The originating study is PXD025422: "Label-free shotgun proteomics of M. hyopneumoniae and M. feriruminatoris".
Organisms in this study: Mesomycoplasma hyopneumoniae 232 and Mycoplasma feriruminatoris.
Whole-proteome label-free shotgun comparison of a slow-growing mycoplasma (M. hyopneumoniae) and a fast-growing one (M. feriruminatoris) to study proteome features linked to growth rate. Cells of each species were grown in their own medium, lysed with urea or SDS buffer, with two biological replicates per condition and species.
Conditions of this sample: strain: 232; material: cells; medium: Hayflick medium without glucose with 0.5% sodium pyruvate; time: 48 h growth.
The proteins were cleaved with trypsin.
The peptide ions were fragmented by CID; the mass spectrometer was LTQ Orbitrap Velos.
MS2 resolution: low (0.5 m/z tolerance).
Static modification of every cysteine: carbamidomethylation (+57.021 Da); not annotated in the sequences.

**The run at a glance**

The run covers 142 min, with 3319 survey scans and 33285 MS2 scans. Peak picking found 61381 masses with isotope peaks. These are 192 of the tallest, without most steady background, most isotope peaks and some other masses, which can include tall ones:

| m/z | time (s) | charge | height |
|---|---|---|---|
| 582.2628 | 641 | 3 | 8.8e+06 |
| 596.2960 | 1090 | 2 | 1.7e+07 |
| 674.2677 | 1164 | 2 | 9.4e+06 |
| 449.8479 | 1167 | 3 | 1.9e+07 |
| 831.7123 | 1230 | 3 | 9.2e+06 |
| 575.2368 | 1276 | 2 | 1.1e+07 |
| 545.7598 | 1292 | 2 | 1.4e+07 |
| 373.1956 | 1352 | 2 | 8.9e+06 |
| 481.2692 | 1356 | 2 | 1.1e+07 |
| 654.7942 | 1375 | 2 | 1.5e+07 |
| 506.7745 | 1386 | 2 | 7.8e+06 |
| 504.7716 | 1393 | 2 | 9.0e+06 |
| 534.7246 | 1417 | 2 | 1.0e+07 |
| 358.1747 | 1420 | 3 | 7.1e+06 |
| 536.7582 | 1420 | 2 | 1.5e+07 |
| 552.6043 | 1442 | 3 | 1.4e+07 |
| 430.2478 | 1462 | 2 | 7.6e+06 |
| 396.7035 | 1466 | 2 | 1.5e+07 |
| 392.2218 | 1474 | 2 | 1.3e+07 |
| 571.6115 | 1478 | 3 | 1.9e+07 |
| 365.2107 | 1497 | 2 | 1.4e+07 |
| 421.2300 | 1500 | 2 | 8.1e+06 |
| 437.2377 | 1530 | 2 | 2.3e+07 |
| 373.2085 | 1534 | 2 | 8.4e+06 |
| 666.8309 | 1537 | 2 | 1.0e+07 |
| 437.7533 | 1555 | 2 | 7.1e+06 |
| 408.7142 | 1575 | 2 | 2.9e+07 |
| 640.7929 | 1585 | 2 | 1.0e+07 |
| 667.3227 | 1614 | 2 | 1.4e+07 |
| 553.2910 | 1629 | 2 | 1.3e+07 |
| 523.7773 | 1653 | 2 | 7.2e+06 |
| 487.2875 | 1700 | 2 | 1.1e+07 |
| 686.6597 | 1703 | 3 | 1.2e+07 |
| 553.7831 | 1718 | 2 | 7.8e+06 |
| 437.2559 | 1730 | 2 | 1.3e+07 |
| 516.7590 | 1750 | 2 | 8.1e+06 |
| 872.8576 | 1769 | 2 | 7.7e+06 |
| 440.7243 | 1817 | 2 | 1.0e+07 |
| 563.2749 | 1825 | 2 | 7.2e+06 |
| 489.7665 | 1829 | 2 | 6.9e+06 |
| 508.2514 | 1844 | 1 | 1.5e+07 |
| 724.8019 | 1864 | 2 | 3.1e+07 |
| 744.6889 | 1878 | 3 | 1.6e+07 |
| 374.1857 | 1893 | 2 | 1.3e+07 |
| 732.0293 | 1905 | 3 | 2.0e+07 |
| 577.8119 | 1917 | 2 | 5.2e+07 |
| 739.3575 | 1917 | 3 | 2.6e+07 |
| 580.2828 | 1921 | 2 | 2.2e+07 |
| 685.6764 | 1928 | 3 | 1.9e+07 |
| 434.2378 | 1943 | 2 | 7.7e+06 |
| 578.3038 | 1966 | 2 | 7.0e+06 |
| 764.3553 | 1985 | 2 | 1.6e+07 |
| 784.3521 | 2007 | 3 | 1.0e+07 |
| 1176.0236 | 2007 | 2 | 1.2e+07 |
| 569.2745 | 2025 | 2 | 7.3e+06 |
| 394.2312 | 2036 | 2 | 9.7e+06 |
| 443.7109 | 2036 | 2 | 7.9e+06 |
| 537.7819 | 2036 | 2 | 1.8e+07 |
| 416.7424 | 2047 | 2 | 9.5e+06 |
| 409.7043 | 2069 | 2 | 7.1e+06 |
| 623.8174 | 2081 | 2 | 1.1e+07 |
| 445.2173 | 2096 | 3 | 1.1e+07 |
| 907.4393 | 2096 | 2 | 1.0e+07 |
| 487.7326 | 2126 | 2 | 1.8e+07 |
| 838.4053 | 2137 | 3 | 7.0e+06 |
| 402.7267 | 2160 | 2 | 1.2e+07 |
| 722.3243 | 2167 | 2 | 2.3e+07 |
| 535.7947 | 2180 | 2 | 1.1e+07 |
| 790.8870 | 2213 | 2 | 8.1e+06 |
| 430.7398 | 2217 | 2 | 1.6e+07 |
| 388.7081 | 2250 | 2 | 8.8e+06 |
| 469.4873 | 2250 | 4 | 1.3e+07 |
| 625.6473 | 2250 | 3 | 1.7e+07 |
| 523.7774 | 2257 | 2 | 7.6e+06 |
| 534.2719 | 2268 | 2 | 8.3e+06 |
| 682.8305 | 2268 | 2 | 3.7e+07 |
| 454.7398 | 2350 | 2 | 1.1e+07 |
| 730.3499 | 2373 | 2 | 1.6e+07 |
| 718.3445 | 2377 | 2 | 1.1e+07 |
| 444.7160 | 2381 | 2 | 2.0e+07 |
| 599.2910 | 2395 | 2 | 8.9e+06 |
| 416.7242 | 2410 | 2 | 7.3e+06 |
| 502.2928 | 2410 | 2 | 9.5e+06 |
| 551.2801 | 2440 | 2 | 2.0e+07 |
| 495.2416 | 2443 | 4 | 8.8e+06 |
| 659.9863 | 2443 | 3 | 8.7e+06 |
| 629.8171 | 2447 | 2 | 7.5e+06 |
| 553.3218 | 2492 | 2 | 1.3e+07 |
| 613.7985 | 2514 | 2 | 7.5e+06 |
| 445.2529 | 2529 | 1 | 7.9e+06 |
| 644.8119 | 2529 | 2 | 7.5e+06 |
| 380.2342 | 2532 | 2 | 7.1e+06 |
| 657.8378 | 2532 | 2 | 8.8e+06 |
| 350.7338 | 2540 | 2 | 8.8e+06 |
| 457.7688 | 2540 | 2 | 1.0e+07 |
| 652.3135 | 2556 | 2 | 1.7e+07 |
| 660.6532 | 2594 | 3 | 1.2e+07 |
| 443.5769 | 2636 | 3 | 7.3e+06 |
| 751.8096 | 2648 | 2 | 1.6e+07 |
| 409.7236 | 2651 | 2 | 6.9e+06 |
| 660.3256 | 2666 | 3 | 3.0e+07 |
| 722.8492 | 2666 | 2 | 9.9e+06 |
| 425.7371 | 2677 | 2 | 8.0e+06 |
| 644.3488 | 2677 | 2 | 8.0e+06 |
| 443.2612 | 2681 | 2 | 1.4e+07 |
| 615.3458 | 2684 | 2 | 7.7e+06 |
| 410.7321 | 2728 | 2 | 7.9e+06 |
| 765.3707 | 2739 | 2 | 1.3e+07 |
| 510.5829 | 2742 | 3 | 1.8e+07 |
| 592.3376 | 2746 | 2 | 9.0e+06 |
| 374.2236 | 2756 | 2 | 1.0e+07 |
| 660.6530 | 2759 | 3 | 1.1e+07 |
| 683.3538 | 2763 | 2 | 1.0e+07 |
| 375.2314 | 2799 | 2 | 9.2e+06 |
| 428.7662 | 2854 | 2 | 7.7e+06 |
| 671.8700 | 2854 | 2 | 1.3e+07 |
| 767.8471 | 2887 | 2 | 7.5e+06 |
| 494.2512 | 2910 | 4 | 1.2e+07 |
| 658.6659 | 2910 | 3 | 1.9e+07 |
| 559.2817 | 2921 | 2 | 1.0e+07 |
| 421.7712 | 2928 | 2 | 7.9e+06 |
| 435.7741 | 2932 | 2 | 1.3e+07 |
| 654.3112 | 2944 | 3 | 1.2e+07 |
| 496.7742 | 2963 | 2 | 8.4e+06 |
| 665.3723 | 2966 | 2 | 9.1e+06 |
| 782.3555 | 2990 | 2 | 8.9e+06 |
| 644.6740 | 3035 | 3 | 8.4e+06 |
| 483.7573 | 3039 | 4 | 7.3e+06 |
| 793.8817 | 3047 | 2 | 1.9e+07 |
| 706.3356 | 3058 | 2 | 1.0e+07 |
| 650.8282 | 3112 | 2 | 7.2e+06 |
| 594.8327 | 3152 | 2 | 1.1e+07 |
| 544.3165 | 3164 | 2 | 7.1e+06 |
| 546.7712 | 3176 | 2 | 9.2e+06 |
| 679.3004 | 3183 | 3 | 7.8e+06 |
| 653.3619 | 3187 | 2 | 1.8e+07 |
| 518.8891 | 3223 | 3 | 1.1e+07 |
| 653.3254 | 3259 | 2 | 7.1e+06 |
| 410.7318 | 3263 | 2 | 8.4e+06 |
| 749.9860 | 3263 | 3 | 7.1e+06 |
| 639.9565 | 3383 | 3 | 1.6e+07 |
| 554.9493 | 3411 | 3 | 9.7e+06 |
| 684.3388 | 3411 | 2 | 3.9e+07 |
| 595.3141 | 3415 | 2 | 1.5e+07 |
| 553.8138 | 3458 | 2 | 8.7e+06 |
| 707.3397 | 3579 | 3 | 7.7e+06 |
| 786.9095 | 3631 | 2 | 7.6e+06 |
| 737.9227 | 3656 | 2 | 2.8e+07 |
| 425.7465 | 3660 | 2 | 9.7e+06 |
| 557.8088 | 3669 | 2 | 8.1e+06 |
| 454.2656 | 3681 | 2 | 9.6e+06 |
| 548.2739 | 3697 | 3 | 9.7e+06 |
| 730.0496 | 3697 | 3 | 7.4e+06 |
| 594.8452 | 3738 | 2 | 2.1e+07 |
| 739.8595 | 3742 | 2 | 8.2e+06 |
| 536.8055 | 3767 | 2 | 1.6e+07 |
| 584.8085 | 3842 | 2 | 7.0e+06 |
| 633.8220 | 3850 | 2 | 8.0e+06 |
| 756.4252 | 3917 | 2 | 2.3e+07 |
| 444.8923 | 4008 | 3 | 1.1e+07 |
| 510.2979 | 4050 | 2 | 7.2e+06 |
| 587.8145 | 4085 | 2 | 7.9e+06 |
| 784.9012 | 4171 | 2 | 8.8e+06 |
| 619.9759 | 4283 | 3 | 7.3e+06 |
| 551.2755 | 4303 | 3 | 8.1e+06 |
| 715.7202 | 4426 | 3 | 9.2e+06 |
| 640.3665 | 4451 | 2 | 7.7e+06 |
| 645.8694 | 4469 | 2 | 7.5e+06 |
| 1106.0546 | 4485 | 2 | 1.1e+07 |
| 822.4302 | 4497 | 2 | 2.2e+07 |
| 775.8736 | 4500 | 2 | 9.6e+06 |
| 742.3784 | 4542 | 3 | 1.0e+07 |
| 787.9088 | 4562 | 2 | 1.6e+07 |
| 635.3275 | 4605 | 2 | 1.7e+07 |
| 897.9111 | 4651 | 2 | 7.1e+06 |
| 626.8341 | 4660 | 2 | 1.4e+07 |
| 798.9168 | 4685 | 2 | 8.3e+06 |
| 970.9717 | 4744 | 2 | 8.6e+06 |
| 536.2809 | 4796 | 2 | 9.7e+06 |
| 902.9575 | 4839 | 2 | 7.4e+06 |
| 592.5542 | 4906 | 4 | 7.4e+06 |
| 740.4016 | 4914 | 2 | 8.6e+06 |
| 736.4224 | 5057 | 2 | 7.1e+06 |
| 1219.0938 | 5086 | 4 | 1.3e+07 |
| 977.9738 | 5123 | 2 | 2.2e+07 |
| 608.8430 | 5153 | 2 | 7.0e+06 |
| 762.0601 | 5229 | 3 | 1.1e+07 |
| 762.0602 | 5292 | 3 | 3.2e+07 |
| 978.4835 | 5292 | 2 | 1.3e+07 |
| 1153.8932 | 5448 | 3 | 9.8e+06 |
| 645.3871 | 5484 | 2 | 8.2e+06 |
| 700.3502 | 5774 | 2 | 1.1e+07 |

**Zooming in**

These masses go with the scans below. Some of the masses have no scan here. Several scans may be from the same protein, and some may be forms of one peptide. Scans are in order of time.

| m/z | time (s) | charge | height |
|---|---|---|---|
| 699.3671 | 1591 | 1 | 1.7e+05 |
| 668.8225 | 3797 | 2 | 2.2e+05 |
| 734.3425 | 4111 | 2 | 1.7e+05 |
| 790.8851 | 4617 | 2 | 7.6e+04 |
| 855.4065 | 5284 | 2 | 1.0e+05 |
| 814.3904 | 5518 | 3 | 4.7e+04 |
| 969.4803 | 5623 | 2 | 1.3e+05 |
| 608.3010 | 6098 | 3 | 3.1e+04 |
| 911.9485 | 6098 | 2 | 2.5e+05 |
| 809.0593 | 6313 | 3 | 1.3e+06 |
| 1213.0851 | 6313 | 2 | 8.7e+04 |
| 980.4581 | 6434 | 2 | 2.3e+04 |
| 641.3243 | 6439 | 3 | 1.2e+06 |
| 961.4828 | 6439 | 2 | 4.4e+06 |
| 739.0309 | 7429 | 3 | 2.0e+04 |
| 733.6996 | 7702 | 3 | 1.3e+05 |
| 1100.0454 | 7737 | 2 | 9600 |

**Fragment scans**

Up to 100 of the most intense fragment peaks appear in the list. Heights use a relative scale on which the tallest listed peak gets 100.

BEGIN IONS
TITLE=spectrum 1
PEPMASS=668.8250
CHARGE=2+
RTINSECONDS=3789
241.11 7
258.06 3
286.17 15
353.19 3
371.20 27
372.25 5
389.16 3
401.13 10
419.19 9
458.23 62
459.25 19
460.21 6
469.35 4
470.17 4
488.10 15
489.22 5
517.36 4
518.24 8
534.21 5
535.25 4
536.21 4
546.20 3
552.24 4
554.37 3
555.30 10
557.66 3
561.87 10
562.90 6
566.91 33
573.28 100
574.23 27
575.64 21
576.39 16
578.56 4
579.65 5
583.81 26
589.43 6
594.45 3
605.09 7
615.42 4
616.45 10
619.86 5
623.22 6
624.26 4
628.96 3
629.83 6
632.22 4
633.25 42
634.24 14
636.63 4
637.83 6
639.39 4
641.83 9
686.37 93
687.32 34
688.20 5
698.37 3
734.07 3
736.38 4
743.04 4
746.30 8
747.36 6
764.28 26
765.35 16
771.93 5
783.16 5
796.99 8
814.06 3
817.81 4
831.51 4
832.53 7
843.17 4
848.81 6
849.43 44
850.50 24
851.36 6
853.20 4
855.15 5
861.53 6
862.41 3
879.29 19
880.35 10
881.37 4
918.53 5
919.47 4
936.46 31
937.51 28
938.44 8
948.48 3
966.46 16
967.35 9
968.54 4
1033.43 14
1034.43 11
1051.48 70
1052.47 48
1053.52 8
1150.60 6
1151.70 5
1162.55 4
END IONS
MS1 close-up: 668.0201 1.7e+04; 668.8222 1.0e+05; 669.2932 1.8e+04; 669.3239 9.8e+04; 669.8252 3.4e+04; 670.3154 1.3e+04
Fragment matches:
| m/z | ion |
|---|---|
| 371.20 | y3 +PVR |
| 458.23 | y4 +S |
| 573.28 | y5 +D |
| 686.37 | y6 +I |
| 849.43 | y7 +Y |
| 936.46 | y8 +S |
| 1051.48 | y9 +D |
| 1150.60 | y10 +V |
| 286.17 | b3 +DAV |
| 401.13 | b4 +D |
| 488.10 | b5 +S |
| 764.28 | b7 +YI |
| 879.29 | b8 +D |
| 966.46 | b9 +S |
| 1162.55 | b11 +PV |
| 353.19 | y3-H2O |
| 555.30 | y5-H2O |
| 831.51 | y7-H2O |
| 918.53 | y8-H2O |
| 1033.43 | y9-H2O |
| 566.91 | y10-H2O 2+ |
| 470.17 | b5-H2O |
| 633.25 | b6-H2O |
| 746.30 | b7-H2O |
| 258.06 | a3 |
| 623.22 | a6 |
| 736.38 | a7 |
| 372.25 | y3 13C |
| 459.25 | y4 13C |
| 489.22 | b5 13C |
| 574.23 | y5 13C |
| 634.24 | b6-H2O 13C |
| 687.32 | y6 13C |
| 765.35 | b7 13C |
| 850.50 | y7 13C |
| 880.35 | b8 13C |
| 967.35 | b9 13C |
| 1052.47 | y9 13C |
| 1151.70 | y10 13C |
Peptide: DAVDSYIDSPVR
ID confidence: almost certain
Source protein: Elongation factor Tu (tuf, Q600B6, Mesomycoplasma hyopneumoniae)

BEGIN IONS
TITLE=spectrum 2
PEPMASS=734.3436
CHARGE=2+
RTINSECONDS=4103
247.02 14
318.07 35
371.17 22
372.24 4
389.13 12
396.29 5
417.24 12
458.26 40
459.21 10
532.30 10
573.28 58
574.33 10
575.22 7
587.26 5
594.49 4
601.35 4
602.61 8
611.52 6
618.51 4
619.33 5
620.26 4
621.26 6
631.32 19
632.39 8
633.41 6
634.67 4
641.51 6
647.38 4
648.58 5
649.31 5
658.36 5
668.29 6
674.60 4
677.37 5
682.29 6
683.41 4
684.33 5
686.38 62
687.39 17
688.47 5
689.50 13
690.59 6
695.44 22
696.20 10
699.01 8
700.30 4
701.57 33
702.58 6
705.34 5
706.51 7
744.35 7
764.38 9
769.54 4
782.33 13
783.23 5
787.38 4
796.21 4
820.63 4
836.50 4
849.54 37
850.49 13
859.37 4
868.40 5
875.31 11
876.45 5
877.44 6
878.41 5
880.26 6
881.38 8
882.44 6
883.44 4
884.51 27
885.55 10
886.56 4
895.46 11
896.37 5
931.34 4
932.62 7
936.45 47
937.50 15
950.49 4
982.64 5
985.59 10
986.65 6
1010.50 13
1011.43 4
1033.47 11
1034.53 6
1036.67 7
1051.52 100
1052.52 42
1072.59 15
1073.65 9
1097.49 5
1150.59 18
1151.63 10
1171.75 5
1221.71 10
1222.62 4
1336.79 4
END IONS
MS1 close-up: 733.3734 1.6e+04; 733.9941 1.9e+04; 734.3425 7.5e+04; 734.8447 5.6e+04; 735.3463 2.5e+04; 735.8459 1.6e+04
Against scan 1, this peptide measures about 131.04 Da heavier. Recurring here: that scan's y3, y4, y5, y6, y7, y8, y9 and y10. Moved by the same mass: that scan's b3 to 417.24 (b4 here), b4 to 532.30 (b5 here), b5 to 619.33 (b6 here), b7 to 895.46 (b8 here), b8 to 1010.50 (b9 here).
Fragment matches:
| m/z | ion |
|---|---|
| 371.17 | y3 +PVR |
| 458.26 | y4 +S |
| 573.28 | y5 +D |
| 686.38 | y6 +I |
| 849.54 | y7 +Y |
| 936.45 | y8 +S |
| 1051.52 | y9 +D |
| 1150.59 | y10 +V |
| 1221.71 | y11 +A |
| 247.02 | b2 +MD |
| 318.07 | b3 +A |
| 417.24 | b4 +V |
| 532.30 | b5 +D |
| 619.33 | b6 +S |
| 782.33 | b7 +Y |
| 895.46 | b8 +I |
| 1010.50 | b9 +D |
| 1097.49 | b10 +S |
| 1033.47 | y9-H2O |
| 764.38 | b7-H2O |
| 877.44 | b8-H2O |
| 389.13 | a4 |
| 372.24 | y3 13C |
| 459.21 | y4 13C |
| 574.33 | y5 13C |
| 687.39 | y6 13C |
| 783.23 | b7 13C |
| 850.49 | y7 13C |
| 878.41 | b8-H2O 13C |
| 896.37 | b8 13C |
| 937.50 | y8 13C |
| 1011.43 | b9 13C |
| 1052.52 | y9 13C |
| 1151.63 | y10 13C |
| 1222.62 | y11 13C |
Peptide: MDAVDSYIDSPVR
ID confidence: almost certain
Source protein: Elongation factor Tu (tuf, Q600B6, Mesomycoplasma hyopneumoniae)

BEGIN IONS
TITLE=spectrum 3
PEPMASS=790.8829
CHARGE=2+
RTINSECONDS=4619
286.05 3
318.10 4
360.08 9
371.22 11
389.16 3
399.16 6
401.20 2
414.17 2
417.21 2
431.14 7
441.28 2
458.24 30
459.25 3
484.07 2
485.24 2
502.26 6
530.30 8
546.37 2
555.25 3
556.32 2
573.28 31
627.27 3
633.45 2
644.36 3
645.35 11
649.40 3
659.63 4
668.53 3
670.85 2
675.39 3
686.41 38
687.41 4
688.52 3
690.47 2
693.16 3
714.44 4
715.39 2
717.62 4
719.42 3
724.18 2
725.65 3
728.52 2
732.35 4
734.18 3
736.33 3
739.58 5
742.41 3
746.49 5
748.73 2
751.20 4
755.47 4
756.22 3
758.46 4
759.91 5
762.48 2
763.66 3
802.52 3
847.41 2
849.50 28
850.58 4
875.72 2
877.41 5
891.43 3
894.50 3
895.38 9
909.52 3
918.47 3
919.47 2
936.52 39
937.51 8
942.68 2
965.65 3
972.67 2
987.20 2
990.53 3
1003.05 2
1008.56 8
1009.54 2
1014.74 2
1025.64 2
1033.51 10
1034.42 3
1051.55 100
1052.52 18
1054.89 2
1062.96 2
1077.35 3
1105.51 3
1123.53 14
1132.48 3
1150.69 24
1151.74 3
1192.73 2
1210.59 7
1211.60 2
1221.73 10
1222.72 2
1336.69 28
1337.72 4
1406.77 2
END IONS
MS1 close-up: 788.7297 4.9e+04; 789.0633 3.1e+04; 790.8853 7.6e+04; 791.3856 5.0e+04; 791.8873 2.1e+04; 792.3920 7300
Against scan 2, the neutral mass is about 113.08 Da heavier. Shared peaks include scan 2's y4, y5, y6, y7, y8, y9, y10 and y11. Shifted by that mass: that scan's b2 to 360.08 (b3 here), b3 to 431.14 (b4 here), b4 to 530.30 (b5 here), b5 to 645.35 (b6 here), b6 to 732.35 (b7 here).
Fragment matches:
| m/z | ion |
|---|---|
| 371.22 | y3 +PVR |
| 458.24 | y4 +S |
| 573.28 | y5 +D |
| 686.41 | y6 +I |
| 849.50 | y7 +Y |
| 936.52 | y8 +S |
| 1051.55 | y9 +D |
| 1150.69 | y10 +V |
| 1221.73 | y11 +A |
| 1336.69 | y12 +D |
| 360.08 | b3 +LMD |
| 431.14 | b4 +A |
| 530.30 | b5 +V |
| 645.35 | b6 +D |
| 732.35 | b7 +S |
| 895.38 | b8 +Y |
| 1008.56 | b9 +I |
| 1123.53 | b10 +D |
| 1210.59 | b11 +S |
| 1406.77 | b13 +PV |
| 441.28 | y4-NH3 |
| 918.47 | y8-H2O |
| 1033.51 | y9-H2O |
| 627.27 | b6-H2O |
| 714.44 | b7-H2O |
| 877.41 | b8-H2O |
| 990.53 | b9-H2O |
| 1105.51 | b10-H2O |
| 502.26 | a5 |
| 459.25 | y4 13C |
| 687.41 | y6 13C |
| 715.39 | b7-H2O 13C |
| 850.58 | y7 13C |
| 937.51 | y8 13C |
| 1009.54 | b9 13C |
| 1052.52 | y9 13C |
| 1151.74 | y10 13C |
| 1211.60 | b11 13C |
| 1222.72 | y11 13C |
| 1337.72 | y12 13C |
Peptide: LMDAVDSYIDSPVR
ID confidence: almost certain
Source protein: Elongation factor Tu (tuf, Q600B6, Mesomycoplasma hyopneumoniae)

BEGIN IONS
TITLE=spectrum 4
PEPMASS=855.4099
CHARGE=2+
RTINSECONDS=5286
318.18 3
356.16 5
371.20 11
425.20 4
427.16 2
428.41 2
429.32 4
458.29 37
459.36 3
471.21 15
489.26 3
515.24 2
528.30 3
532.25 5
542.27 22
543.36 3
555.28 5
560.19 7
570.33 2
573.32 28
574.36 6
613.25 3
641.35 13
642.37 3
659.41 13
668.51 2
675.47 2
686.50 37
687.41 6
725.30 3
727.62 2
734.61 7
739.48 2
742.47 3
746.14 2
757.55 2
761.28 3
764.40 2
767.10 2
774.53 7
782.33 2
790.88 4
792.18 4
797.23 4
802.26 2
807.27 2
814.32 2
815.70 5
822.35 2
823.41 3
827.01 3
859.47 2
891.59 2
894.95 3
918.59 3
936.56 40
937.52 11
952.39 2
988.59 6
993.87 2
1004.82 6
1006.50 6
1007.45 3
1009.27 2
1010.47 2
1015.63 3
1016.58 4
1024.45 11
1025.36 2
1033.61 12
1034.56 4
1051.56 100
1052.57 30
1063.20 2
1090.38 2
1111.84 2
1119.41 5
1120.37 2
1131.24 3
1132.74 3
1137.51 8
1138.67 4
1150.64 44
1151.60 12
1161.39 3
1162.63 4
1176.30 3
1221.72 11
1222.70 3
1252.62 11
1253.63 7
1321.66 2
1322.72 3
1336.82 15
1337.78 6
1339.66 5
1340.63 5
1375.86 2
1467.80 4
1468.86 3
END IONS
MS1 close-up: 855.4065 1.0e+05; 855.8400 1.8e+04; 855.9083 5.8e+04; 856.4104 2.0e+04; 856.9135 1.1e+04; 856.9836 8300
Compared with scan 3, this peptide measures about 129.05 Da heavier. Recurring here: that scan's y4, y5, y6, y8, y9, y10, y11 and y12. Moved by the same mass: scan 3's b3 to 489.26 (b4 here), b5 to 659.41 (b6 here), b6 to 774.53 (b7 here), b8 to 1024.45 (b9 here), b9 to 1137.51 (b10 here).
Fragment matches:
| m/z | ion |
|---|---|
| 371.20 | y3 +PVR |
| 458.29 | y4 +S |
| 573.32 | y5 +D |
| 686.50 | y6 +I |
| 936.56 | y8 +SY |
| 1051.56 | y9 +D |
| 1150.64 | y10 +V |
| 1221.72 | y11 +A |
| 1336.82 | y12 +D |
| 1467.80 | y13 +M |
| 489.26 | b4 |
| 659.41 | b6 +AV |
| 774.53 | b7 +D |
| 1024.45 | b9 +SY |
| 1137.51 | b10 +I |
| 1252.62 | b11 +D |
| 1339.66 | b12 +S |
| 668.51 | y6-H2O |
| 918.59 | y8-H2O |
| 1033.61 | y9-H2O |
| 356.16 | b3-H2O |
| 471.21 | b4-H2O |
| 542.27 | b5-H2O |
| 641.35 | b6-H2O |
| 1006.50 | b9-H2O |
| 1321.66 | b12-H2O |
| 532.25 | a5 |
| 459.36 | y4 13C |
| 543.36 | b5-H2O 13C |
| 574.36 | y5 13C |
| 687.41 | y6 13C |
| 937.52 | y8 13C |
| 1007.45 | b9-H2O 13C |
| 1025.36 | b9 13C |
| 1052.57 | y9 13C |
| 1138.67 | b10 13C |
| 1151.60 | y10 13C |
| 1222.70 | y11 13C |
| 1253.63 | b11 13C |
| 1337.78 | y12 13C |
| 1340.63 | b12 13C |
| 1468.86 | y13 13C |
Peptide: ELMDAVDSYIDSPVR
ID confidence: almost certain
Source protein: Elongation factor Tu (tuf, Q600B6, Mesomycoplasma hyopneumoniae)

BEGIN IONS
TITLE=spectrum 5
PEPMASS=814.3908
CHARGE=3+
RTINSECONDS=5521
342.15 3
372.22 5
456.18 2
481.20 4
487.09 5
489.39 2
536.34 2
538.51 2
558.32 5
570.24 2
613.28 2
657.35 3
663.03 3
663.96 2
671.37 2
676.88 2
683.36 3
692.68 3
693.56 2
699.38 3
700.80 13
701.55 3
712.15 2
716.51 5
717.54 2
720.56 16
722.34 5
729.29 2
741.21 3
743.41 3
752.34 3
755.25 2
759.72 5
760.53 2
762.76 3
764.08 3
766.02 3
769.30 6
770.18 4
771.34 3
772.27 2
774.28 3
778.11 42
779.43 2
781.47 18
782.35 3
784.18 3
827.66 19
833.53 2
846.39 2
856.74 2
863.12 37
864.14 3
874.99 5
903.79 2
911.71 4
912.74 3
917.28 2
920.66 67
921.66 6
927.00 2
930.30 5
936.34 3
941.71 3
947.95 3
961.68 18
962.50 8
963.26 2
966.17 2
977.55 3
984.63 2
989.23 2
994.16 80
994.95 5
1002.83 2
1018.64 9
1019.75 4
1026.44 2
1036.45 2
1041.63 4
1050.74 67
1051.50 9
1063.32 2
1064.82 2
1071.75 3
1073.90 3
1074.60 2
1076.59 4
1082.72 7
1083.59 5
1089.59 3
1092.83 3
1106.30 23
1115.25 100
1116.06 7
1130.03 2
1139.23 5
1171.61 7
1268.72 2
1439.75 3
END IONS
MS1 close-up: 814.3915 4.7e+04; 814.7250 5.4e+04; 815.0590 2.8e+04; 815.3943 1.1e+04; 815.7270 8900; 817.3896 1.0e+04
Fragment matches:
| m/z | ion |
|---|---|
| 961.68 | y8 |
| 1076.59 | y9 +D |
| 1439.75 | y12 +SYI |
| 720.56 | y12 2+ |
| 778.11 | y13 2+ +D |
| 827.66 | y14 2+ +V |
| 863.12 | y15 2+ +A |
| 920.66 | y16 2+ +D |
| 994.16 | y17 2+ +M[Oxidation] |
| 1050.74 | y18 2+ +L |
| 700.80 | y18 3+ |
| 1115.25 | y19 2+ +E |
| 781.47 | y20 3+ +L |
| 342.15 | b3 +VLE |
| 1089.59 | b10 |
| 1106.30 | y19-H2O 2+ or y19-NH3 2+ |
| 962.50 | y8 13C |
Peptide: VLELM[Oxidation]DAVDSYIDSPVREMDK
ID confidence: almost certain
Source protein: Elongation factor Tu (tuf, Q600B6, Mesomycoplasma hyopneumoniae)

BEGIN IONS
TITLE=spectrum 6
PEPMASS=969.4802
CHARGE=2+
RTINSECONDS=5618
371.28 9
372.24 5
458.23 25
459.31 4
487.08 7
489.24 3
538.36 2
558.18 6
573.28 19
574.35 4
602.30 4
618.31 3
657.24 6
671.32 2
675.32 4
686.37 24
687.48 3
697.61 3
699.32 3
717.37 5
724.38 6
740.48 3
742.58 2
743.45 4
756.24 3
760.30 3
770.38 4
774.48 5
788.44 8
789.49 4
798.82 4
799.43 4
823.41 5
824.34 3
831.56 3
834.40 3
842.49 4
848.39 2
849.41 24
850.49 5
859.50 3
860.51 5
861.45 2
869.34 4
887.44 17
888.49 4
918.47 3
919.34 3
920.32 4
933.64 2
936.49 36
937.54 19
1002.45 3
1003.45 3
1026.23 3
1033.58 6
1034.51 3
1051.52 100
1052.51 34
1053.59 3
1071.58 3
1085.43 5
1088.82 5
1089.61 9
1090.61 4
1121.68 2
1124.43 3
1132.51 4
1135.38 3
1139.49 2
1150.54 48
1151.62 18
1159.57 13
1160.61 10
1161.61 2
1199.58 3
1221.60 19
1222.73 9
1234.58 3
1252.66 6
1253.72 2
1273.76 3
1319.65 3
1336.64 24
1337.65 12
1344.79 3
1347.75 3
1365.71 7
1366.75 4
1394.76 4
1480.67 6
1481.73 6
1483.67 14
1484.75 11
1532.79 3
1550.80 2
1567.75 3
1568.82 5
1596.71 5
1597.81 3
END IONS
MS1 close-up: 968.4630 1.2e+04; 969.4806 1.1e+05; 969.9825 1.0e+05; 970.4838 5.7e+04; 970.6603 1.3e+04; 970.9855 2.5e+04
Compared with scan 5, this peptide measures about 503.20 Da lighter. The peaks in common include that scan's b10. Shifted by that mass: that scan's y8 to 458.23 (y4 here), y9 to 573.28 (y5 here), y12 to 936.49 (y8 here).
Fragment matches:
| m/z | ion |
|---|---|
| 371.28 | y3 +PVR |
| 458.23 | y4 +S |
| 573.28 | y5 +D |
| 686.37 | y6 +I |
| 849.41 | y7 +Y |
| 936.49 | y8 +S |
| 1051.52 | y9 +D |
| 1150.54 | y10 +V |
| 1221.60 | y11 +A |
| 1336.64 | y12 +D |
| 1483.67 | y13 +M[Oxidation] |
| 1596.71 | y14 +L |
| 602.30 | b5 |
| 717.37 | b6 +D |
| 788.44 | b7 +A |
| 887.44 | b8 +V |
| 1002.45 | b9 +D |
| 1089.61 | b10 +S |
| 1252.66 | b11 +Y |
| 1365.71 | b12 +I |
| 1480.67 | b13 +D |
| 1567.75 | b14 +S |
| 918.47 | y8-H2O |
| 1033.58 | y9-H2O |
| 1132.51 | y10-H2O |
| 1319.65 | y12-NH3 |
| 699.32 | b6-H2O |
| 770.38 | b7-H2O |
| 1071.58 | b10-H2O |
| 1234.58 | b11-H2O |
| 760.30 | a7 |
| 859.50 | a8 |
| 459.31 | y4 13C |
| 687.48 | y6 13C |
| 789.49 | b7 13C |
| 850.49 | y7 13C |
| 888.49 | b8 13C |
| 937.54 | y8 13C |
| 1052.51 | y9 13C |
| 1090.61 | b10 13C |
| 1151.62 | y10 13C |
| 1222.73 | y11 13C |
| 1253.72 | b11 13C |
| 1337.65 | y12 13C |
| 1366.75 | b12 13C |
| 1481.73 | b13 13C |
| 1484.75 | y13 13C |
| 1597.81 | y14 13C |
Peptide: VLELM[Oxidation]DAVDSYIDSPVR
ID confidence: almost certain
Source protein: Elongation factor Tu (tuf, Q600B6, Mesomycoplasma hyopneumoniae)

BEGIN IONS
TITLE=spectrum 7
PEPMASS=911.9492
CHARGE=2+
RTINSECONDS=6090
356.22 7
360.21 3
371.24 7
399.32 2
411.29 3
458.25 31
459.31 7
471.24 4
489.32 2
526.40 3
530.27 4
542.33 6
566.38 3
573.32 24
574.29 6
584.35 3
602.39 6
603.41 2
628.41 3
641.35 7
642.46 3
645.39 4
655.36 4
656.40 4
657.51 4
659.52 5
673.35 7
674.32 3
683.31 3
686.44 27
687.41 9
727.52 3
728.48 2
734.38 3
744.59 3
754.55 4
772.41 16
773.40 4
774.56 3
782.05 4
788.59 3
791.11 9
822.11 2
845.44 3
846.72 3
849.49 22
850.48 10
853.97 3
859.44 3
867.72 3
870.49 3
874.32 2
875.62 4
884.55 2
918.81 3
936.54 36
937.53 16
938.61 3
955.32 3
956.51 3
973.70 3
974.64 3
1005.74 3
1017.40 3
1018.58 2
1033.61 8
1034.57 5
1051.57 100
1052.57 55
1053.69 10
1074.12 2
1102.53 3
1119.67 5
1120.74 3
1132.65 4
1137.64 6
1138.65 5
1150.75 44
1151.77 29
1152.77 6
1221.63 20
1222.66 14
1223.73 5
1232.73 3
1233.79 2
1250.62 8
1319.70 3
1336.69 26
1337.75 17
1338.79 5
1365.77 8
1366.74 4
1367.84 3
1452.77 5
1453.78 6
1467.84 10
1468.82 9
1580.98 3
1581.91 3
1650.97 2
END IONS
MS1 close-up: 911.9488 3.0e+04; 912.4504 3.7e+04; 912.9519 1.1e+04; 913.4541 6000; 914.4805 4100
Relative to scan 4, this peptide measures about 113.08 Da heavier. Shared peaks include that scan's y5, y6, y8, y9, y10, y11, y12 and y13. Moved by the same mass: scan 4's b4 to 602.39 (b5 here), b6 to 772.41 (b7 here), b9 to 1137.64 (b10 here), b10 to 1250.62 (b11 here), b11 to 1365.77 (b12 here).
Fragment matches:
| m/z | ion |
|---|---|
| 371.24 | y3 +PVR |
| 458.25 | y4 +S |
| 573.32 | y5 +D |
| 686.44 | y6 +I |
| 849.49 | y7 +Y |
| 936.54 | y8 +S |
| 1051.57 | y9 +D |
| 1150.75 | y10 +V |
| 1221.63 | y11 +A |
| 1336.69 | y12 +D |
| 1467.84 | y13 +M |
| 734.38 | y13 2+ |
| 791.11 | y14 2+ +L |
| 356.22 | b3 +LEL |
| 602.39 | b5 +MD |
| 673.35 | b6 +A |
| 772.41 | b7 +V |
| 974.64 | b9 +DS |
| 1137.64 | b10 +Y |
| 1250.62 | b11 +I |
| 1365.77 | b12 +D |
| 1452.77 | b13 +S |
| 1033.61 | y9-H2O |
| 1132.65 | y10-H2O |
| 1319.70 | y12-NH3 |
| 584.35 | b5-H2O |
| 655.36 | b6-H2O |
| 645.39 | a6 |
| 859.44 | a8 |
| 603.41 | b5 13C |
| 674.32 | b6 13C |
| 687.41 | y6 13C |
| 773.40 | b7 13C |
| 850.48 | y7 13C |
| 937.53 | y8 13C |
| 1052.57 | y9 13C |
| 1151.77 | y10 13C |
| 1222.66 | y11 13C |
| 1337.75 | y12 13C |
| 1366.74 | b12 13C |
| 1453.78 | b13 13C |
| 1468.82 | y13 13C |
Peptide: LELMDAVDSYIDSPVR
ID confidence: almost certain
Source protein: Elongation factor Tu (tuf, Q600B6, Mesomycoplasma hyopneumoniae)

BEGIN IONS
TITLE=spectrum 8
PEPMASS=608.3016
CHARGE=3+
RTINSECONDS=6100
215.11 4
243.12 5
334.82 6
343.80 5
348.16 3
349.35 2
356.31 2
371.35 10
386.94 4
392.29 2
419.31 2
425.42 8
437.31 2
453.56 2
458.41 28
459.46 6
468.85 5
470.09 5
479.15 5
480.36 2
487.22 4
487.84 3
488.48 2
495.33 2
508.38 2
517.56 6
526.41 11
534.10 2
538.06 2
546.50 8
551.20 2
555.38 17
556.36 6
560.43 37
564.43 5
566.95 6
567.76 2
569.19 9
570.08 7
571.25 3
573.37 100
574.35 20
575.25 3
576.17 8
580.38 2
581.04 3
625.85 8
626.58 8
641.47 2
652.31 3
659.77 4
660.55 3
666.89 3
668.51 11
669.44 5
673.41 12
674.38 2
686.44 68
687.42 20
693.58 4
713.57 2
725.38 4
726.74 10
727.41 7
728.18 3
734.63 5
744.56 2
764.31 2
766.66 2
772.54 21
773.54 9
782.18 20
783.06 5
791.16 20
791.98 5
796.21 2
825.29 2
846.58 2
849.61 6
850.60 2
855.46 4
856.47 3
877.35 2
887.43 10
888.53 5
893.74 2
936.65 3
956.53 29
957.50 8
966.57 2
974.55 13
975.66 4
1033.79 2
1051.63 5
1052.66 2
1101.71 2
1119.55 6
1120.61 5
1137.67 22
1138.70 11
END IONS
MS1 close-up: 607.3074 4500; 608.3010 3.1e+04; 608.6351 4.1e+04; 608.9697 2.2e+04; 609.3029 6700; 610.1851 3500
The same neutral mass as scan 7, in a different charge state and at about the same time. Recurring here: scan 7's y3, y4, y5, y6, y7, y8, y9 and y14 2+.
Fragment matches:
| m/z | ion |
|---|---|
| 371.35 | y3 +PVR |
| 458.41 | y4 +S |
| 573.37 | y5 +D |
| 686.44 | y6 +I |
| 849.61 | y7 +Y |
| 425.42 | y7 2+ |
| 936.65 | y8 +S |
| 468.85 | y8 2+ |
| 1051.63 | y9 +D |
| 526.41 | y9 2+ |
| 576.17 | y10 2+ +V |
| 791.16 | y14 2+ |
| 855.46 | y15 2+ +E |
| 356.31 | b3 +LEL |
| 673.41 | b6 +MDA |
| 772.54 | b7 +V |
| 887.43 | b8 +D |
| 974.55 | b9 +S |
| 487.84 | b9 2+ |
| 1137.67 | b10 +Y |
| 569.19 | b10 2+ |
| 726.74 | b13 2+ +IDS |
| 555.38 | y5-H2O |
| 668.51 | y6-H2O |
| 782.18 | y14-H2O 2+ |
| 956.53 | b9-H2O |
| 1119.55 | b10-H2O |
| 560.43 | b10-H2O 2+ |
| 459.46 | y4 13C |
| 574.35 | y5 13C |
| 687.42 | y6 13C |
| 773.54 | b7 13C |
| 850.60 | y7 13C |
| 888.53 | b8 13C |
| 957.50 | b9-H2O 13C |
| 975.66 | b9 13C |
| 1052.66 | y9 13C |
| 1120.61 | b10-H2O 13C |
| 1138.70 | b10 13C |
Peptide: LELMDAVDSYIDSPVR
ID confidence: almost certain
Source protein: Elongation factor Tu (tuf, Q600B6, Mesomycoplasma hyopneumoniae)

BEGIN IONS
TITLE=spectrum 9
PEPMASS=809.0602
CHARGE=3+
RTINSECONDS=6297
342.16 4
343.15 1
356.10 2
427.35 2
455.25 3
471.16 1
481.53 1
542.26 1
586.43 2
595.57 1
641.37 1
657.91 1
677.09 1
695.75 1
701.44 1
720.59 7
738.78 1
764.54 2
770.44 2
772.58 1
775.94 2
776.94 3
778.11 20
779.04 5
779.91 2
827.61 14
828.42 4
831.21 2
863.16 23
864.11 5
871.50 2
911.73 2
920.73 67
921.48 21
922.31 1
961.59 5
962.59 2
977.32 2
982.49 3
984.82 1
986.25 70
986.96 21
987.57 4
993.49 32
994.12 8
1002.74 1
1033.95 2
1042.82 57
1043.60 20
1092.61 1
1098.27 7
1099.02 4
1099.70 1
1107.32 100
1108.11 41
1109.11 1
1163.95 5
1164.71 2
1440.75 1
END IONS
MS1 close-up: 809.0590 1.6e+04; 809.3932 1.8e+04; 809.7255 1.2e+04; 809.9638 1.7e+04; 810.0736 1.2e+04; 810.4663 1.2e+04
Against scan 5, the neutral mass is about 15.99 Da lighter. Shared peaks include scan 5's b3, y8, y12 2+, y13 2+, y14 2+, y15 2+ and y16 2+. Shifted by that mass, divided by the ion's charge: scan 5's y17 2+ to 986.25, y18 2+ to 1042.82, y19 2+ to 1107.32.
Fragment matches:
| m/z | ion |
|---|---|
| 961.59 | y8 |
| 720.59 | y12 2+ |
| 778.11 | y13 2+ +D |
| 827.61 | y14 2+ +V |
| 863.16 | y15 2+ +A |
| 920.73 | y16 2+ +D |
| 986.25 | y17 2+ +M |
| 1042.82 | y18 2+ +L |
| 1107.32 | y19 2+ +E |
| 1163.95 | y20 2+ +L |
| 342.16 | b3 +VLE |
| 455.25 | b4 +L |
| 962.59 | y8 13C |
Peptide: VLELMDAVDSYIDSPVREMDK
ID confidence: almost certain
Source protein: Elongation factor Tu (tuf, Q600B6, Mesomycoplasma hyopneumoniae)

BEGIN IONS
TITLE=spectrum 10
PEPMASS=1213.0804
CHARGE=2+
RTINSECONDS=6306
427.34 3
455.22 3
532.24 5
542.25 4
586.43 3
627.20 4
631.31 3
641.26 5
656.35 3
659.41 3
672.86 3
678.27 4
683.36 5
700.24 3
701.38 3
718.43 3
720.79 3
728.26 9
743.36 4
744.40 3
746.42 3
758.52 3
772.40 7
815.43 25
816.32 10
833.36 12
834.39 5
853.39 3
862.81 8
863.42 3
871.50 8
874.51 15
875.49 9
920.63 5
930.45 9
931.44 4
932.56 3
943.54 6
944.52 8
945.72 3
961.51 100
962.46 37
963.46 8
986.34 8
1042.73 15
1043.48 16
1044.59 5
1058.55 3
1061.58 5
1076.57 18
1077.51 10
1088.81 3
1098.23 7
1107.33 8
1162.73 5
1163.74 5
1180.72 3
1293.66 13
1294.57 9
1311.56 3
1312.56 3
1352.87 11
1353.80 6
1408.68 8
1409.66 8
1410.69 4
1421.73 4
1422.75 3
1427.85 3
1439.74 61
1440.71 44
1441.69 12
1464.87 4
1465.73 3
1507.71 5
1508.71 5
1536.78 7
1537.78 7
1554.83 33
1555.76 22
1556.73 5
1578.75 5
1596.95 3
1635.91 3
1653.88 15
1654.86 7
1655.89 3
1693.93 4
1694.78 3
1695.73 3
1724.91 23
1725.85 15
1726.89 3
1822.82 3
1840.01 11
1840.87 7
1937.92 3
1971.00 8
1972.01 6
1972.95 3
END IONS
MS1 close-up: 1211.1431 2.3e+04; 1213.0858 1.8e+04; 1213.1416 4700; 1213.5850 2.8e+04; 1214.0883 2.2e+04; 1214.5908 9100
The same neutral mass as scan 9, at another charge and at about the same time. The peaks in common include that scan's b4, y8, y15 2+, y16 2+, y18 2+ and y20 2+.
Fragment matches:
| m/z | ion |
|---|---|
| 678.27 | y5 |
| 874.51 | y7 +PV |
| 961.51 | y8 +S |
| 1076.57 | y9 +D |
| 1352.87 | y11 +YI |
| 1439.74 | y12 +S |
| 1554.83 | y13 +D |
| 1653.88 | y14 +V |
| 1724.91 | y15 +A |
| 862.81 | y15 2+ |
| 1840.01 | y16 +D |
| 920.63 | y16 2+ |
| 1971.00 | y17 +M |
| 1042.73 | y18 2+ +L |
| 1163.74 | y20 2+ +LE |
| 455.22 | b4 |
| 586.43 | b5 +M |
| 701.38 | b6 +D |
| 772.40 | b7 +A |
| 871.50 | b8 +V |
| 1464.87 | b13 |
| 943.54 | y8-H2O |
| 944.52 | y8-NH3 |
| 1058.55 | y9-H2O |
| 1421.73 | y12-H2O |
| 1536.78 | y13-H2O |
| 1635.91 | y14-H2O |
| 1822.82 | y16-NH3 |
| 683.36 | b6-H2O |
| 427.34 | a4 |
| 875.49 | y7 13C |
| 962.46 | y8 13C |
| 1077.51 | y9 13C |
| 1353.80 | y11 13C |
| 1440.71 | y12 13C |
| 1465.73 | b13 13C |
| 1555.76 | y13 13C |
| 1654.86 | y14 13C |
| 1725.85 | y15 13C |
| 1840.87 | y16 13C |
| 1972.01 | y17 13C |
Peptide: VLELMDAVDSYIDSPVREMDK
ID confidence: almost certain
Source protein: Elongation factor Tu (tuf, Q600B6, Mesomycoplasma hyopneumoniae)

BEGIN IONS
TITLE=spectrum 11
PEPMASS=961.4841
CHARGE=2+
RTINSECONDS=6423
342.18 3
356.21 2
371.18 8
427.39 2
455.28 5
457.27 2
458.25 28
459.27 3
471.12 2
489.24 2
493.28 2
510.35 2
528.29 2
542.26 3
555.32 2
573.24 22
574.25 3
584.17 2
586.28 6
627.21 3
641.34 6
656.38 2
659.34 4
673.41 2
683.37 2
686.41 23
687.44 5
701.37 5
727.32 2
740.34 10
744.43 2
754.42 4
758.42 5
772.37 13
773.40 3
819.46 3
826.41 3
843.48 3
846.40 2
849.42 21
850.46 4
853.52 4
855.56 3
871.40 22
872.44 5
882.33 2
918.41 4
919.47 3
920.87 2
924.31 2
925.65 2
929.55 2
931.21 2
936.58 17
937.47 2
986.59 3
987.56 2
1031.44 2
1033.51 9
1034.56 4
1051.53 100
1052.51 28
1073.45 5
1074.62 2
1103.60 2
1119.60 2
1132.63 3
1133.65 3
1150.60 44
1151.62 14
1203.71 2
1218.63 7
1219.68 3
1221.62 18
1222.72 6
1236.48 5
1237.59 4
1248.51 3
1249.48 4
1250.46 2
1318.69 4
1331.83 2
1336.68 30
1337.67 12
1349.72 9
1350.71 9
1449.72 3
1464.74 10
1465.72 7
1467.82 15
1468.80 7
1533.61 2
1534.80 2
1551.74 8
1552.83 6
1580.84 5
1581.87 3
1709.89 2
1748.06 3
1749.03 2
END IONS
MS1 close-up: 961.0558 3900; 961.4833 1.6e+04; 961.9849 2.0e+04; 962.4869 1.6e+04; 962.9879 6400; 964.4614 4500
Compared with scan 6, this peptide measures about 15.99 Da lighter. The peaks in common include that scan's y5, y6, y7, y8, y9, y10, y11 and y12. Shifted by that mass: scan 6's b5 to 586.28, b6 to 701.37, b7 to 772.37, b8 to 871.40, b9 to 986.59.
Fragment matches:
| m/z | ion |
|---|---|
| 371.18 | y3 +PVR |
| 458.25 | y4 +S |
| 573.24 | y5 +D |
| 686.41 | y6 +I |
| 849.42 | y7 +Y |
| 936.58 | y8 +S |
| 1051.53 | y9 +D |
| 1150.60 | y10 +V |
| 1221.62 | y11 +A |
| 1336.68 | y12 +D |
| 1467.82 | y13 +M |
| 1580.84 | y14 +L |
| 1709.89 | y15 +E |
| 855.56 | y15 2+ |
| 342.18 | b3 +VLE |
| 455.28 | b4 +L |
| 586.28 | b5 +M |
| 701.37 | b6 +D |
| 772.37 | b7 +A |
| 871.40 | b8 +V |
| 986.59 | b9 +D |
| 1073.45 | b10 +S |
| 1236.48 | b11 +Y |
| 1349.72 | b12 +I |
| 1464.74 | b13 +D |
| 1551.74 | b14 +S |
| 555.32 | y5-H2O |
| 918.41 | y8-H2O |
| 1033.51 | y9-H2O |
| 1132.63 | y10-H2O |
| 1133.65 | y10-NH3 |
| 1318.69 | y12-H2O |
| 1449.72 | y13-H2O |
| 683.37 | b6-H2O |
| 754.42 | b7-H2O |
| 853.52 | b8-H2O |
| 1218.63 | b11-H2O |
| 843.48 | a8 |
| 459.27 | y4 13C |
| 574.25 | y5 13C |
| 687.44 | y6 13C |
| 773.40 | b7 13C |
| 850.46 | y7 13C |
| 872.44 | b8 13C |
| 937.47 | y8 13C |
| 987.56 | b9 13C |
| 1052.51 | y9 13C |
| 1074.62 | b10 13C |
| 1151.62 | y10 13C |
| 1219.68 | b11-H2O 13C |
| 1222.72 | y11 13C |
| 1237.59 | b11 13C |
| 1337.67 | y12 13C |
| 1350.71 | b12 13C |
| 1465.72 | b13 13C |
| 1468.80 | y13 13C |
| 1552.83 | b14 13C |
| 1581.87 | y14 13C |
Peptide: VLELMDAVDSYIDSPVR
ID confidence: almost certain
Source protein: Elongation factor Tu (tuf, Q600B6, Mesomycoplasma hyopneumoniae)

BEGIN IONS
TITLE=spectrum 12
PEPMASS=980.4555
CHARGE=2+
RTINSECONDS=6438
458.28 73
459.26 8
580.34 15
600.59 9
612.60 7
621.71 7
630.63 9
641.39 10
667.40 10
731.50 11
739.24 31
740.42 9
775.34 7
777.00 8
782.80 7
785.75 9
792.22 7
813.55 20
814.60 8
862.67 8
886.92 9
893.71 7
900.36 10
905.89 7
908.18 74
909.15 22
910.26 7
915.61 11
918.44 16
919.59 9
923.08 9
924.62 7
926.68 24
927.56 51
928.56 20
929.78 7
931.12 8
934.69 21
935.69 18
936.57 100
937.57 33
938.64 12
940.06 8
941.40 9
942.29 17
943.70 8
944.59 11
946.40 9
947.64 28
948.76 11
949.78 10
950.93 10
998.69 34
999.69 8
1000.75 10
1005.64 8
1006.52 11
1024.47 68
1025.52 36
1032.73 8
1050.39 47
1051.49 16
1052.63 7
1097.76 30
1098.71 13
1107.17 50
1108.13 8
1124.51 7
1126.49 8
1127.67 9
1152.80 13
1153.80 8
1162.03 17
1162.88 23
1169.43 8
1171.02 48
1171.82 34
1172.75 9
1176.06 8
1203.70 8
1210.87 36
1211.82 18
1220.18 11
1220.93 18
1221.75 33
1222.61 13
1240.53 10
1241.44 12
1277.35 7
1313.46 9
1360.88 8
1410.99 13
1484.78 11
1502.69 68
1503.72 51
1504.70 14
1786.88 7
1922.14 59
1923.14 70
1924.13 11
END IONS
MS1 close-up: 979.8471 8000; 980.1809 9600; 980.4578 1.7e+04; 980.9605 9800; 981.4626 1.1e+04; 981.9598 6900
Fragment matches:
| m/z | ion |
|---|---|
| 458.28 | y4 |
| 936.57 | y8 |
| 1221.75 | y11 +AVD |
| 931.12 | y16 2+ |
| 739.24 | b6 |
| 1024.47 | b9 +AVD |
| 1502.69 | b13 |
| 918.44 | y8-H2O |
| 1203.70 | y11-H2O |
| 792.22 | b7-H2O |
| 1006.52 | b9-H2O |
| 1484.78 | b13-H2O |
| 459.26 | y4 13C |
| 740.42 | b6 13C |
| 919.59 | y8-H2O 13C |
| 937.57 | y8 13C |
| 1025.52 | b9 13C |
| 1222.61 | y11 13C |
| 1503.72 | b13 13C |
Peptide: VLELMDAVDSYIDSPVR + a calcium ion in place of two protons (+37.947 Da) (site open)
ID confidence: less likely
Source protein: Elongation factor Tu (tuf, Q600B6, Mesomycoplasma hyopneumoniae), if the peptide is right

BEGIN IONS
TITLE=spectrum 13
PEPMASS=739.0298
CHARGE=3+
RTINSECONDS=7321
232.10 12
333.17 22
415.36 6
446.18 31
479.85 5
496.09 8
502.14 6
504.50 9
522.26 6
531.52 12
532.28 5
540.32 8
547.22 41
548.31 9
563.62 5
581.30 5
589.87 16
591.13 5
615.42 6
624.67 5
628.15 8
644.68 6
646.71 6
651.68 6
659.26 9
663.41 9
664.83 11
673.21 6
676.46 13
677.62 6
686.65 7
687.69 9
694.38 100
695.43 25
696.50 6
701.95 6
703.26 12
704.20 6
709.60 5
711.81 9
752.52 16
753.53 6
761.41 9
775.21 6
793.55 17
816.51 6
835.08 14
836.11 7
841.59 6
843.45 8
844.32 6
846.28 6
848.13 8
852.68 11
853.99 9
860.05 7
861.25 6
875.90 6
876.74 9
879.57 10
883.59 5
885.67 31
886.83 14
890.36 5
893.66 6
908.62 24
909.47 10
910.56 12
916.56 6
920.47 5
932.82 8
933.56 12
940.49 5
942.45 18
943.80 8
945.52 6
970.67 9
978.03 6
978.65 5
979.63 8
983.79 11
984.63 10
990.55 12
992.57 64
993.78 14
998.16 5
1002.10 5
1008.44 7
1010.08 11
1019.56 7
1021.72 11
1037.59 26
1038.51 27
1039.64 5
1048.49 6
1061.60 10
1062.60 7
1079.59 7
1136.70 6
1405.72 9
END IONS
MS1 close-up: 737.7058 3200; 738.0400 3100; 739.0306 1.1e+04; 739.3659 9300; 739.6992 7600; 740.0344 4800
Fragment matches:
| m/z | ion |
|---|---|
| 232.10 | y2 +GR |
| 333.17 | y3 +T |
| 446.18 | y4 +I |
| 547.22 | y5 +T |
| 694.38 | y6 +F |
| 793.55 | y7 +V |
| 908.62 | y8 +D |
| 1037.59 | y9 +E |
| 1136.70 | y10 +V |
| 920.47 | y16 2+ |
| 978.03 | y17 2+ +D |
| 1008.44 | b8 |
| 1079.59 | b9 +A |
| 540.32 | b9 2+ |
| 589.87 | b10 2+ +V |
| 711.81 | b12 2+ +ED |
| 761.41 | b13 2+ +V |
| 835.08 | b14 2+ +F |
| 885.67 | b15 2+ +T |
| 942.45 | b16 2+ +I |
| 992.57 | b17 2+ +T |
| 676.46 | y6-H2O |
| 890.36 | y8-H2O |
| 843.45 | b7-H2O |
| 990.55 | b8-H2O |
| 752.52 | b13-H2O 2+ |
| 548.31 | y5 13C |
| 677.62 | y6-H2O 13C |
| 695.43 | y6 13C |
| 909.47 | y8 13C |
Peptide: EMDKPFLM[Oxidation]AVEDVFTITGR
ID confidence: highly likely
Source protein: Elongation factor Tu (tuf, Q600B6, Mesomycoplasma hyopneumoniae)

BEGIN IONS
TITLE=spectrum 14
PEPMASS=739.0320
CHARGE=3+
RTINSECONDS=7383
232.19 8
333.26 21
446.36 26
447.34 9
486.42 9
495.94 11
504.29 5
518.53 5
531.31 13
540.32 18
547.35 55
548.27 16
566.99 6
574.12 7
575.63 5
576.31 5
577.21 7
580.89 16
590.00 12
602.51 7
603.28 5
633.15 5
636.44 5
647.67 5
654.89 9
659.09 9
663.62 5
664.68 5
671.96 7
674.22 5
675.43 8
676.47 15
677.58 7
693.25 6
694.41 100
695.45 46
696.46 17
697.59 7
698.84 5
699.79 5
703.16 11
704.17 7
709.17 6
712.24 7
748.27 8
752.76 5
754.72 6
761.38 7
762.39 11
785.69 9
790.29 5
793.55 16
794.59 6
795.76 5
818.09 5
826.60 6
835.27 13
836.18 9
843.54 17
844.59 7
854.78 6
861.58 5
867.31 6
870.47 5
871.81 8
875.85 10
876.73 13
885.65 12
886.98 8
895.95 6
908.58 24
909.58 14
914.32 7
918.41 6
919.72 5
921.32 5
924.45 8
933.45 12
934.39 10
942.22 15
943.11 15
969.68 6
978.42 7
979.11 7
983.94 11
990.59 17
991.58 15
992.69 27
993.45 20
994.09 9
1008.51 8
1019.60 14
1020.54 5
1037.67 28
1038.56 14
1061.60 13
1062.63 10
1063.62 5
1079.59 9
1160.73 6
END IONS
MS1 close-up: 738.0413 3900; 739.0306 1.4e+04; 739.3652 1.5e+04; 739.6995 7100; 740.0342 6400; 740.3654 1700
Same precursor as scan 13. The peaks in common include that scan's y2, y3, y4, y5, y6, y7, y8 and y9.
Fragment matches:
| m/z | ion |
|---|---|
| 232.19 | y2 +GR |
| 333.26 | y3 +T |
| 446.36 | y4 +I |
| 547.35 | y5 +T |
| 694.41 | y6 +F |
| 793.55 | y7 +V |
| 908.58 | y8 +D |
| 1037.67 | y9 +E |
| 504.29 | b4 |
| 748.27 | b6 +PF |
| 861.58 | b7 +L |
| 1008.51 | b8 +M[Oxidation] |
| 1079.59 | b9 +A |
| 540.32 | b9 2+ |
| 590.00 | b10 2+ +V |
| 761.38 | b13 2+ +EDV |
| 835.27 | b14 2+ +F |
| 885.65 | b15 2+ +T |
| 942.22 | b16 2+ +I |
| 992.69 | b17 2+ +T |
| 676.47 | y6-H2O |
| 1019.60 | y9-H2O |
| 843.54 | b7-H2O |
| 990.59 | b8-H2O |
| 1061.60 | b9-H2O |
| 531.31 | b9-H2O 2+ |
| 580.89 | b10-H2O 2+ |
| 447.34 | y4 13C |
| 548.27 | y5 13C |
| 677.58 | y6-H2O 13C |
| 695.45 | y6 13C |
| 794.59 | y7 13C |
| 844.59 | b7-H2O 13C |
| 909.58 | y8 13C |
| 1038.56 | y9 13C |
| 1062.63 | b9-H2O 13C |
Peptide: EMDKPFLM[Oxidation]AVEDVFTITGR
ID confidence: almost certain
Source protein: Elongation factor Tu (tuf, Q600B6, Mesomycoplasma hyopneumoniae)

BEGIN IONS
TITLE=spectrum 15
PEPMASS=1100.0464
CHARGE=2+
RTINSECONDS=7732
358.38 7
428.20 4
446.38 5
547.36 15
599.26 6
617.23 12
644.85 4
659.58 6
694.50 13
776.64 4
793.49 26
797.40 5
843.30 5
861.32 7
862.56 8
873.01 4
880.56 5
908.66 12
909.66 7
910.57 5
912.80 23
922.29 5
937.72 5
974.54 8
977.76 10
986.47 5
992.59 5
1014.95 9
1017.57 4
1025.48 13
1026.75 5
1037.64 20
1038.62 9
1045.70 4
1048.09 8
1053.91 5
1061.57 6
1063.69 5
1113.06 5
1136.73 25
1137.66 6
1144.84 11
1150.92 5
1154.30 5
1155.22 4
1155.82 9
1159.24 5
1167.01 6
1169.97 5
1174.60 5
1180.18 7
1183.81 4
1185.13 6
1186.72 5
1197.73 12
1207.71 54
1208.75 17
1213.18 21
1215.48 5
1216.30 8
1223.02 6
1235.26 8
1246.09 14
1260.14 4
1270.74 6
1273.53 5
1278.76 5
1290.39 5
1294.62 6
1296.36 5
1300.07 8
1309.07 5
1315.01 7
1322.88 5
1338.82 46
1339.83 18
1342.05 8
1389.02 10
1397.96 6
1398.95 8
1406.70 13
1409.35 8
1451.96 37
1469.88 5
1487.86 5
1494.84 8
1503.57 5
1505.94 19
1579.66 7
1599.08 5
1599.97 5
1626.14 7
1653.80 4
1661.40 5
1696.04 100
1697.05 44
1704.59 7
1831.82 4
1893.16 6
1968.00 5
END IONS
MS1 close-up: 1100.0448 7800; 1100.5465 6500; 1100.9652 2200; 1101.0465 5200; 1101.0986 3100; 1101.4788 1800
Against scan 13, this peptide measures about 15.99 Da lighter. The peaks in common include that scan's y4, y5, y6, y7, y8, y9 and y10. Moved by the same mass, divided by the ion's charge: scan 13's b8 to 992.59, b9 to 1063.69, y16 2+ to 912.80.
Fragment matches:
| m/z | ion |
|---|---|
| 446.38 | y4 |
| 547.36 | y5 +T |
| 694.50 | y6 +F |
| 793.49 | y7 +V |
| 908.66 | y8 +D |
| 1037.64 | y9 +E |
| 1136.73 | y10 +V |
| 1207.71 | y11 +A |
| 1338.82 | y12 +M |
| 1451.96 | y13 +L |
| 1599.08 | y14 +F |
| 1696.04 | y15 +P |
| 912.80 | y16 2+ +K |
| 992.59 | b8 |
| 1063.69 | b9 +A |
| 1406.70 | b12 +VED |
| 1505.94 | b13 +V |
| 1968.00 | b17 |
| 776.64 | y7-NH3 |
| 358.38 | b3-H2O |
| 974.54 | b8-H2O |
| 1045.70 | b9-H2O |
| 1144.84 | b10-H2O |
| 1487.86 | b13-H2O |
| 909.66 | y8 13C |
| 1038.62 | y9 13C |
| 1137.66 | y10 13C |
| 1208.75 | y11 13C |
| 1339.83 | y12 13C |
| 1599.97 | y14 13C |
| 1697.05 | y15 13C |
Peptide: EMDKPFLMAVEDVFTITGR
ID confidence: almost certain
Source protein: Elongation factor Tu (tuf, Q600B6, Mesomycoplasma hyopneumoniae)

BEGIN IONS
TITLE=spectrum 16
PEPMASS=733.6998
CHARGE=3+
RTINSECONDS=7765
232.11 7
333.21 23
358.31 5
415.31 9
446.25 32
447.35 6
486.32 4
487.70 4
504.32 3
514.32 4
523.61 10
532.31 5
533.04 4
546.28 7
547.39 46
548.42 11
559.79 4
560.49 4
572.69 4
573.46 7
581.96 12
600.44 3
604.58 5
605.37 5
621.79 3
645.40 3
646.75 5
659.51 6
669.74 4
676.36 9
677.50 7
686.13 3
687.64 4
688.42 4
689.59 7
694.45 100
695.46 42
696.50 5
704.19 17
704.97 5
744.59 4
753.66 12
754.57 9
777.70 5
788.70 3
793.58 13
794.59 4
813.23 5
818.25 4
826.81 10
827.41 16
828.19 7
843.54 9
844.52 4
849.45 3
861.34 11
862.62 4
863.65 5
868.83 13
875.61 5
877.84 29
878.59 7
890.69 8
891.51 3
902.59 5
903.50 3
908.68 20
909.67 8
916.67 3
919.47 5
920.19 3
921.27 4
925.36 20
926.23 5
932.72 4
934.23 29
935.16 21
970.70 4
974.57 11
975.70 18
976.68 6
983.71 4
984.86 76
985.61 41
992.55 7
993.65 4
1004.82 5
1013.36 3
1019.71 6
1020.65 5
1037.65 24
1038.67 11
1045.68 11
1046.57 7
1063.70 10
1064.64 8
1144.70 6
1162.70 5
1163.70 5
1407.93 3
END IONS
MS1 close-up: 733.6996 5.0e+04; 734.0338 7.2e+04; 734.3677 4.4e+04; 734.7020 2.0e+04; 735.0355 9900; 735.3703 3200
The same neutral mass as scan 15, in a different charge state. Shared peaks include scan 15's b8, b9, y4, y5, y6, y7, y8 and y9.
Fragment matches:
| m/z | ion |
|---|---|
| 232.11 | y2 +GR |
| 333.21 | y3 +T |
| 446.25 | y4 +I |
| 547.39 | y5 +T |
| 694.45 | y6 +F |
| 793.58 | y7 +V |
| 908.68 | y8 +D |
| 1037.65 | y9 +E |
| 604.58 | y11 2+ +AV |
| 504.32 | b4 |
| 861.34 | b7 +PFL |
| 992.55 | b8 +M |
| 1063.70 | b9 +A |
| 532.31 | b9 2+ |
| 1162.70 | b10 +V |
| 581.96 | b10 2+ |
| 704.19 | b12 2+ +ED |
| 753.66 | b13 2+ +V |
| 826.81 | b14 2+ +F |
| 877.84 | b15 2+ +T |
| 934.23 | b16 2+ +I |
| 984.86 | b17 2+ +T |
| 676.36 | y6-H2O |
| 486.32 | b4-H2O |
| 843.54 | b7-H2O |
| 974.57 | b8-H2O |
| 975.70 | b17-H2O 2+ |
| 868.83 | b15-H2O 2+ or b15-NH3 2+ |
| 925.36 | b16-H2O 2+ or b16-NH3 2+ |
| 447.35 | y4 13C |
| 548.42 | y5 13C |
| 695.46 | y6 13C |
| 794.59 | y7 13C |
| 909.67 | y8 13C |
| 993.65 | b8 13C |
| 1038.67 | y9 13C |
| 1064.64 | b9 13C |
Peptide: EMDKPFLMAVEDVFTITGR
ID confidence: almost certain
Source protein: Elongation factor Tu (tuf, Q600B6, Mesomycoplasma hyopneumoniae)

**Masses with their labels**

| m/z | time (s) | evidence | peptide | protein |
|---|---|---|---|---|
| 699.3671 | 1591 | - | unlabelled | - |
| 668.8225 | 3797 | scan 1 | DAVDSYIDSPVR | tuf |
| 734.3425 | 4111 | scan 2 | MDAVDSYIDSPVR | tuf |
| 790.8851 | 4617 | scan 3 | LMDAVDSYIDSPVR | tuf |
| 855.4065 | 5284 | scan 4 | ELMDAVDSYIDSPVR | tuf |
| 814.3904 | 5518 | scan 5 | VLELM[Oxidation]DAVDSYIDSPVREMDK | tuf |
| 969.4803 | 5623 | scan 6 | VLELM[Oxidation]DAVDSYIDSPVR | tuf |
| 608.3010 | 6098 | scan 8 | LELMDAVDSYIDSPVR | tuf |
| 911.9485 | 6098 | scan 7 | LELMDAVDSYIDSPVR | tuf |
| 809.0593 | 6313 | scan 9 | VLELMDAVDSYIDSPVREMDK | tuf |
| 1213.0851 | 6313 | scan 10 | VLELMDAVDSYIDSPVREMDK | tuf |
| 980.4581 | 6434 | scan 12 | VLELMDAVDSYIDSPVR plus a calcium ion in place of two protons (+37.947 Da), site not determined (only a guess) | tuf, if the peptide is right |
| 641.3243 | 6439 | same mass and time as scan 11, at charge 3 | VLELMDAVDSYIDSPVR | tuf |
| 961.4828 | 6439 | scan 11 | VLELMDAVDSYIDSPVR | tuf |
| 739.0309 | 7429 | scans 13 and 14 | EMDKPFLM[Oxidation]AVEDVFTITGR | tuf |
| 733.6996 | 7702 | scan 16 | EMDKPFLMAVEDVFTITGR | tuf |
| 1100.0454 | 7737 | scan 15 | EMDKPFLMAVEDVFTITGR | tuf |

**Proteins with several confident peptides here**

- Scans 1, 2, 3, 4, 5, 6, 7, 8, 9, 10, 11, 13, 14, 15 and 16: 8 peptides of Elongation factor Tu (tuf, Q600B6, Mesomycoplasma hyopneumoniae). These scans cover residues 196-231 of its 402 residues. Scan 12 may belong here too.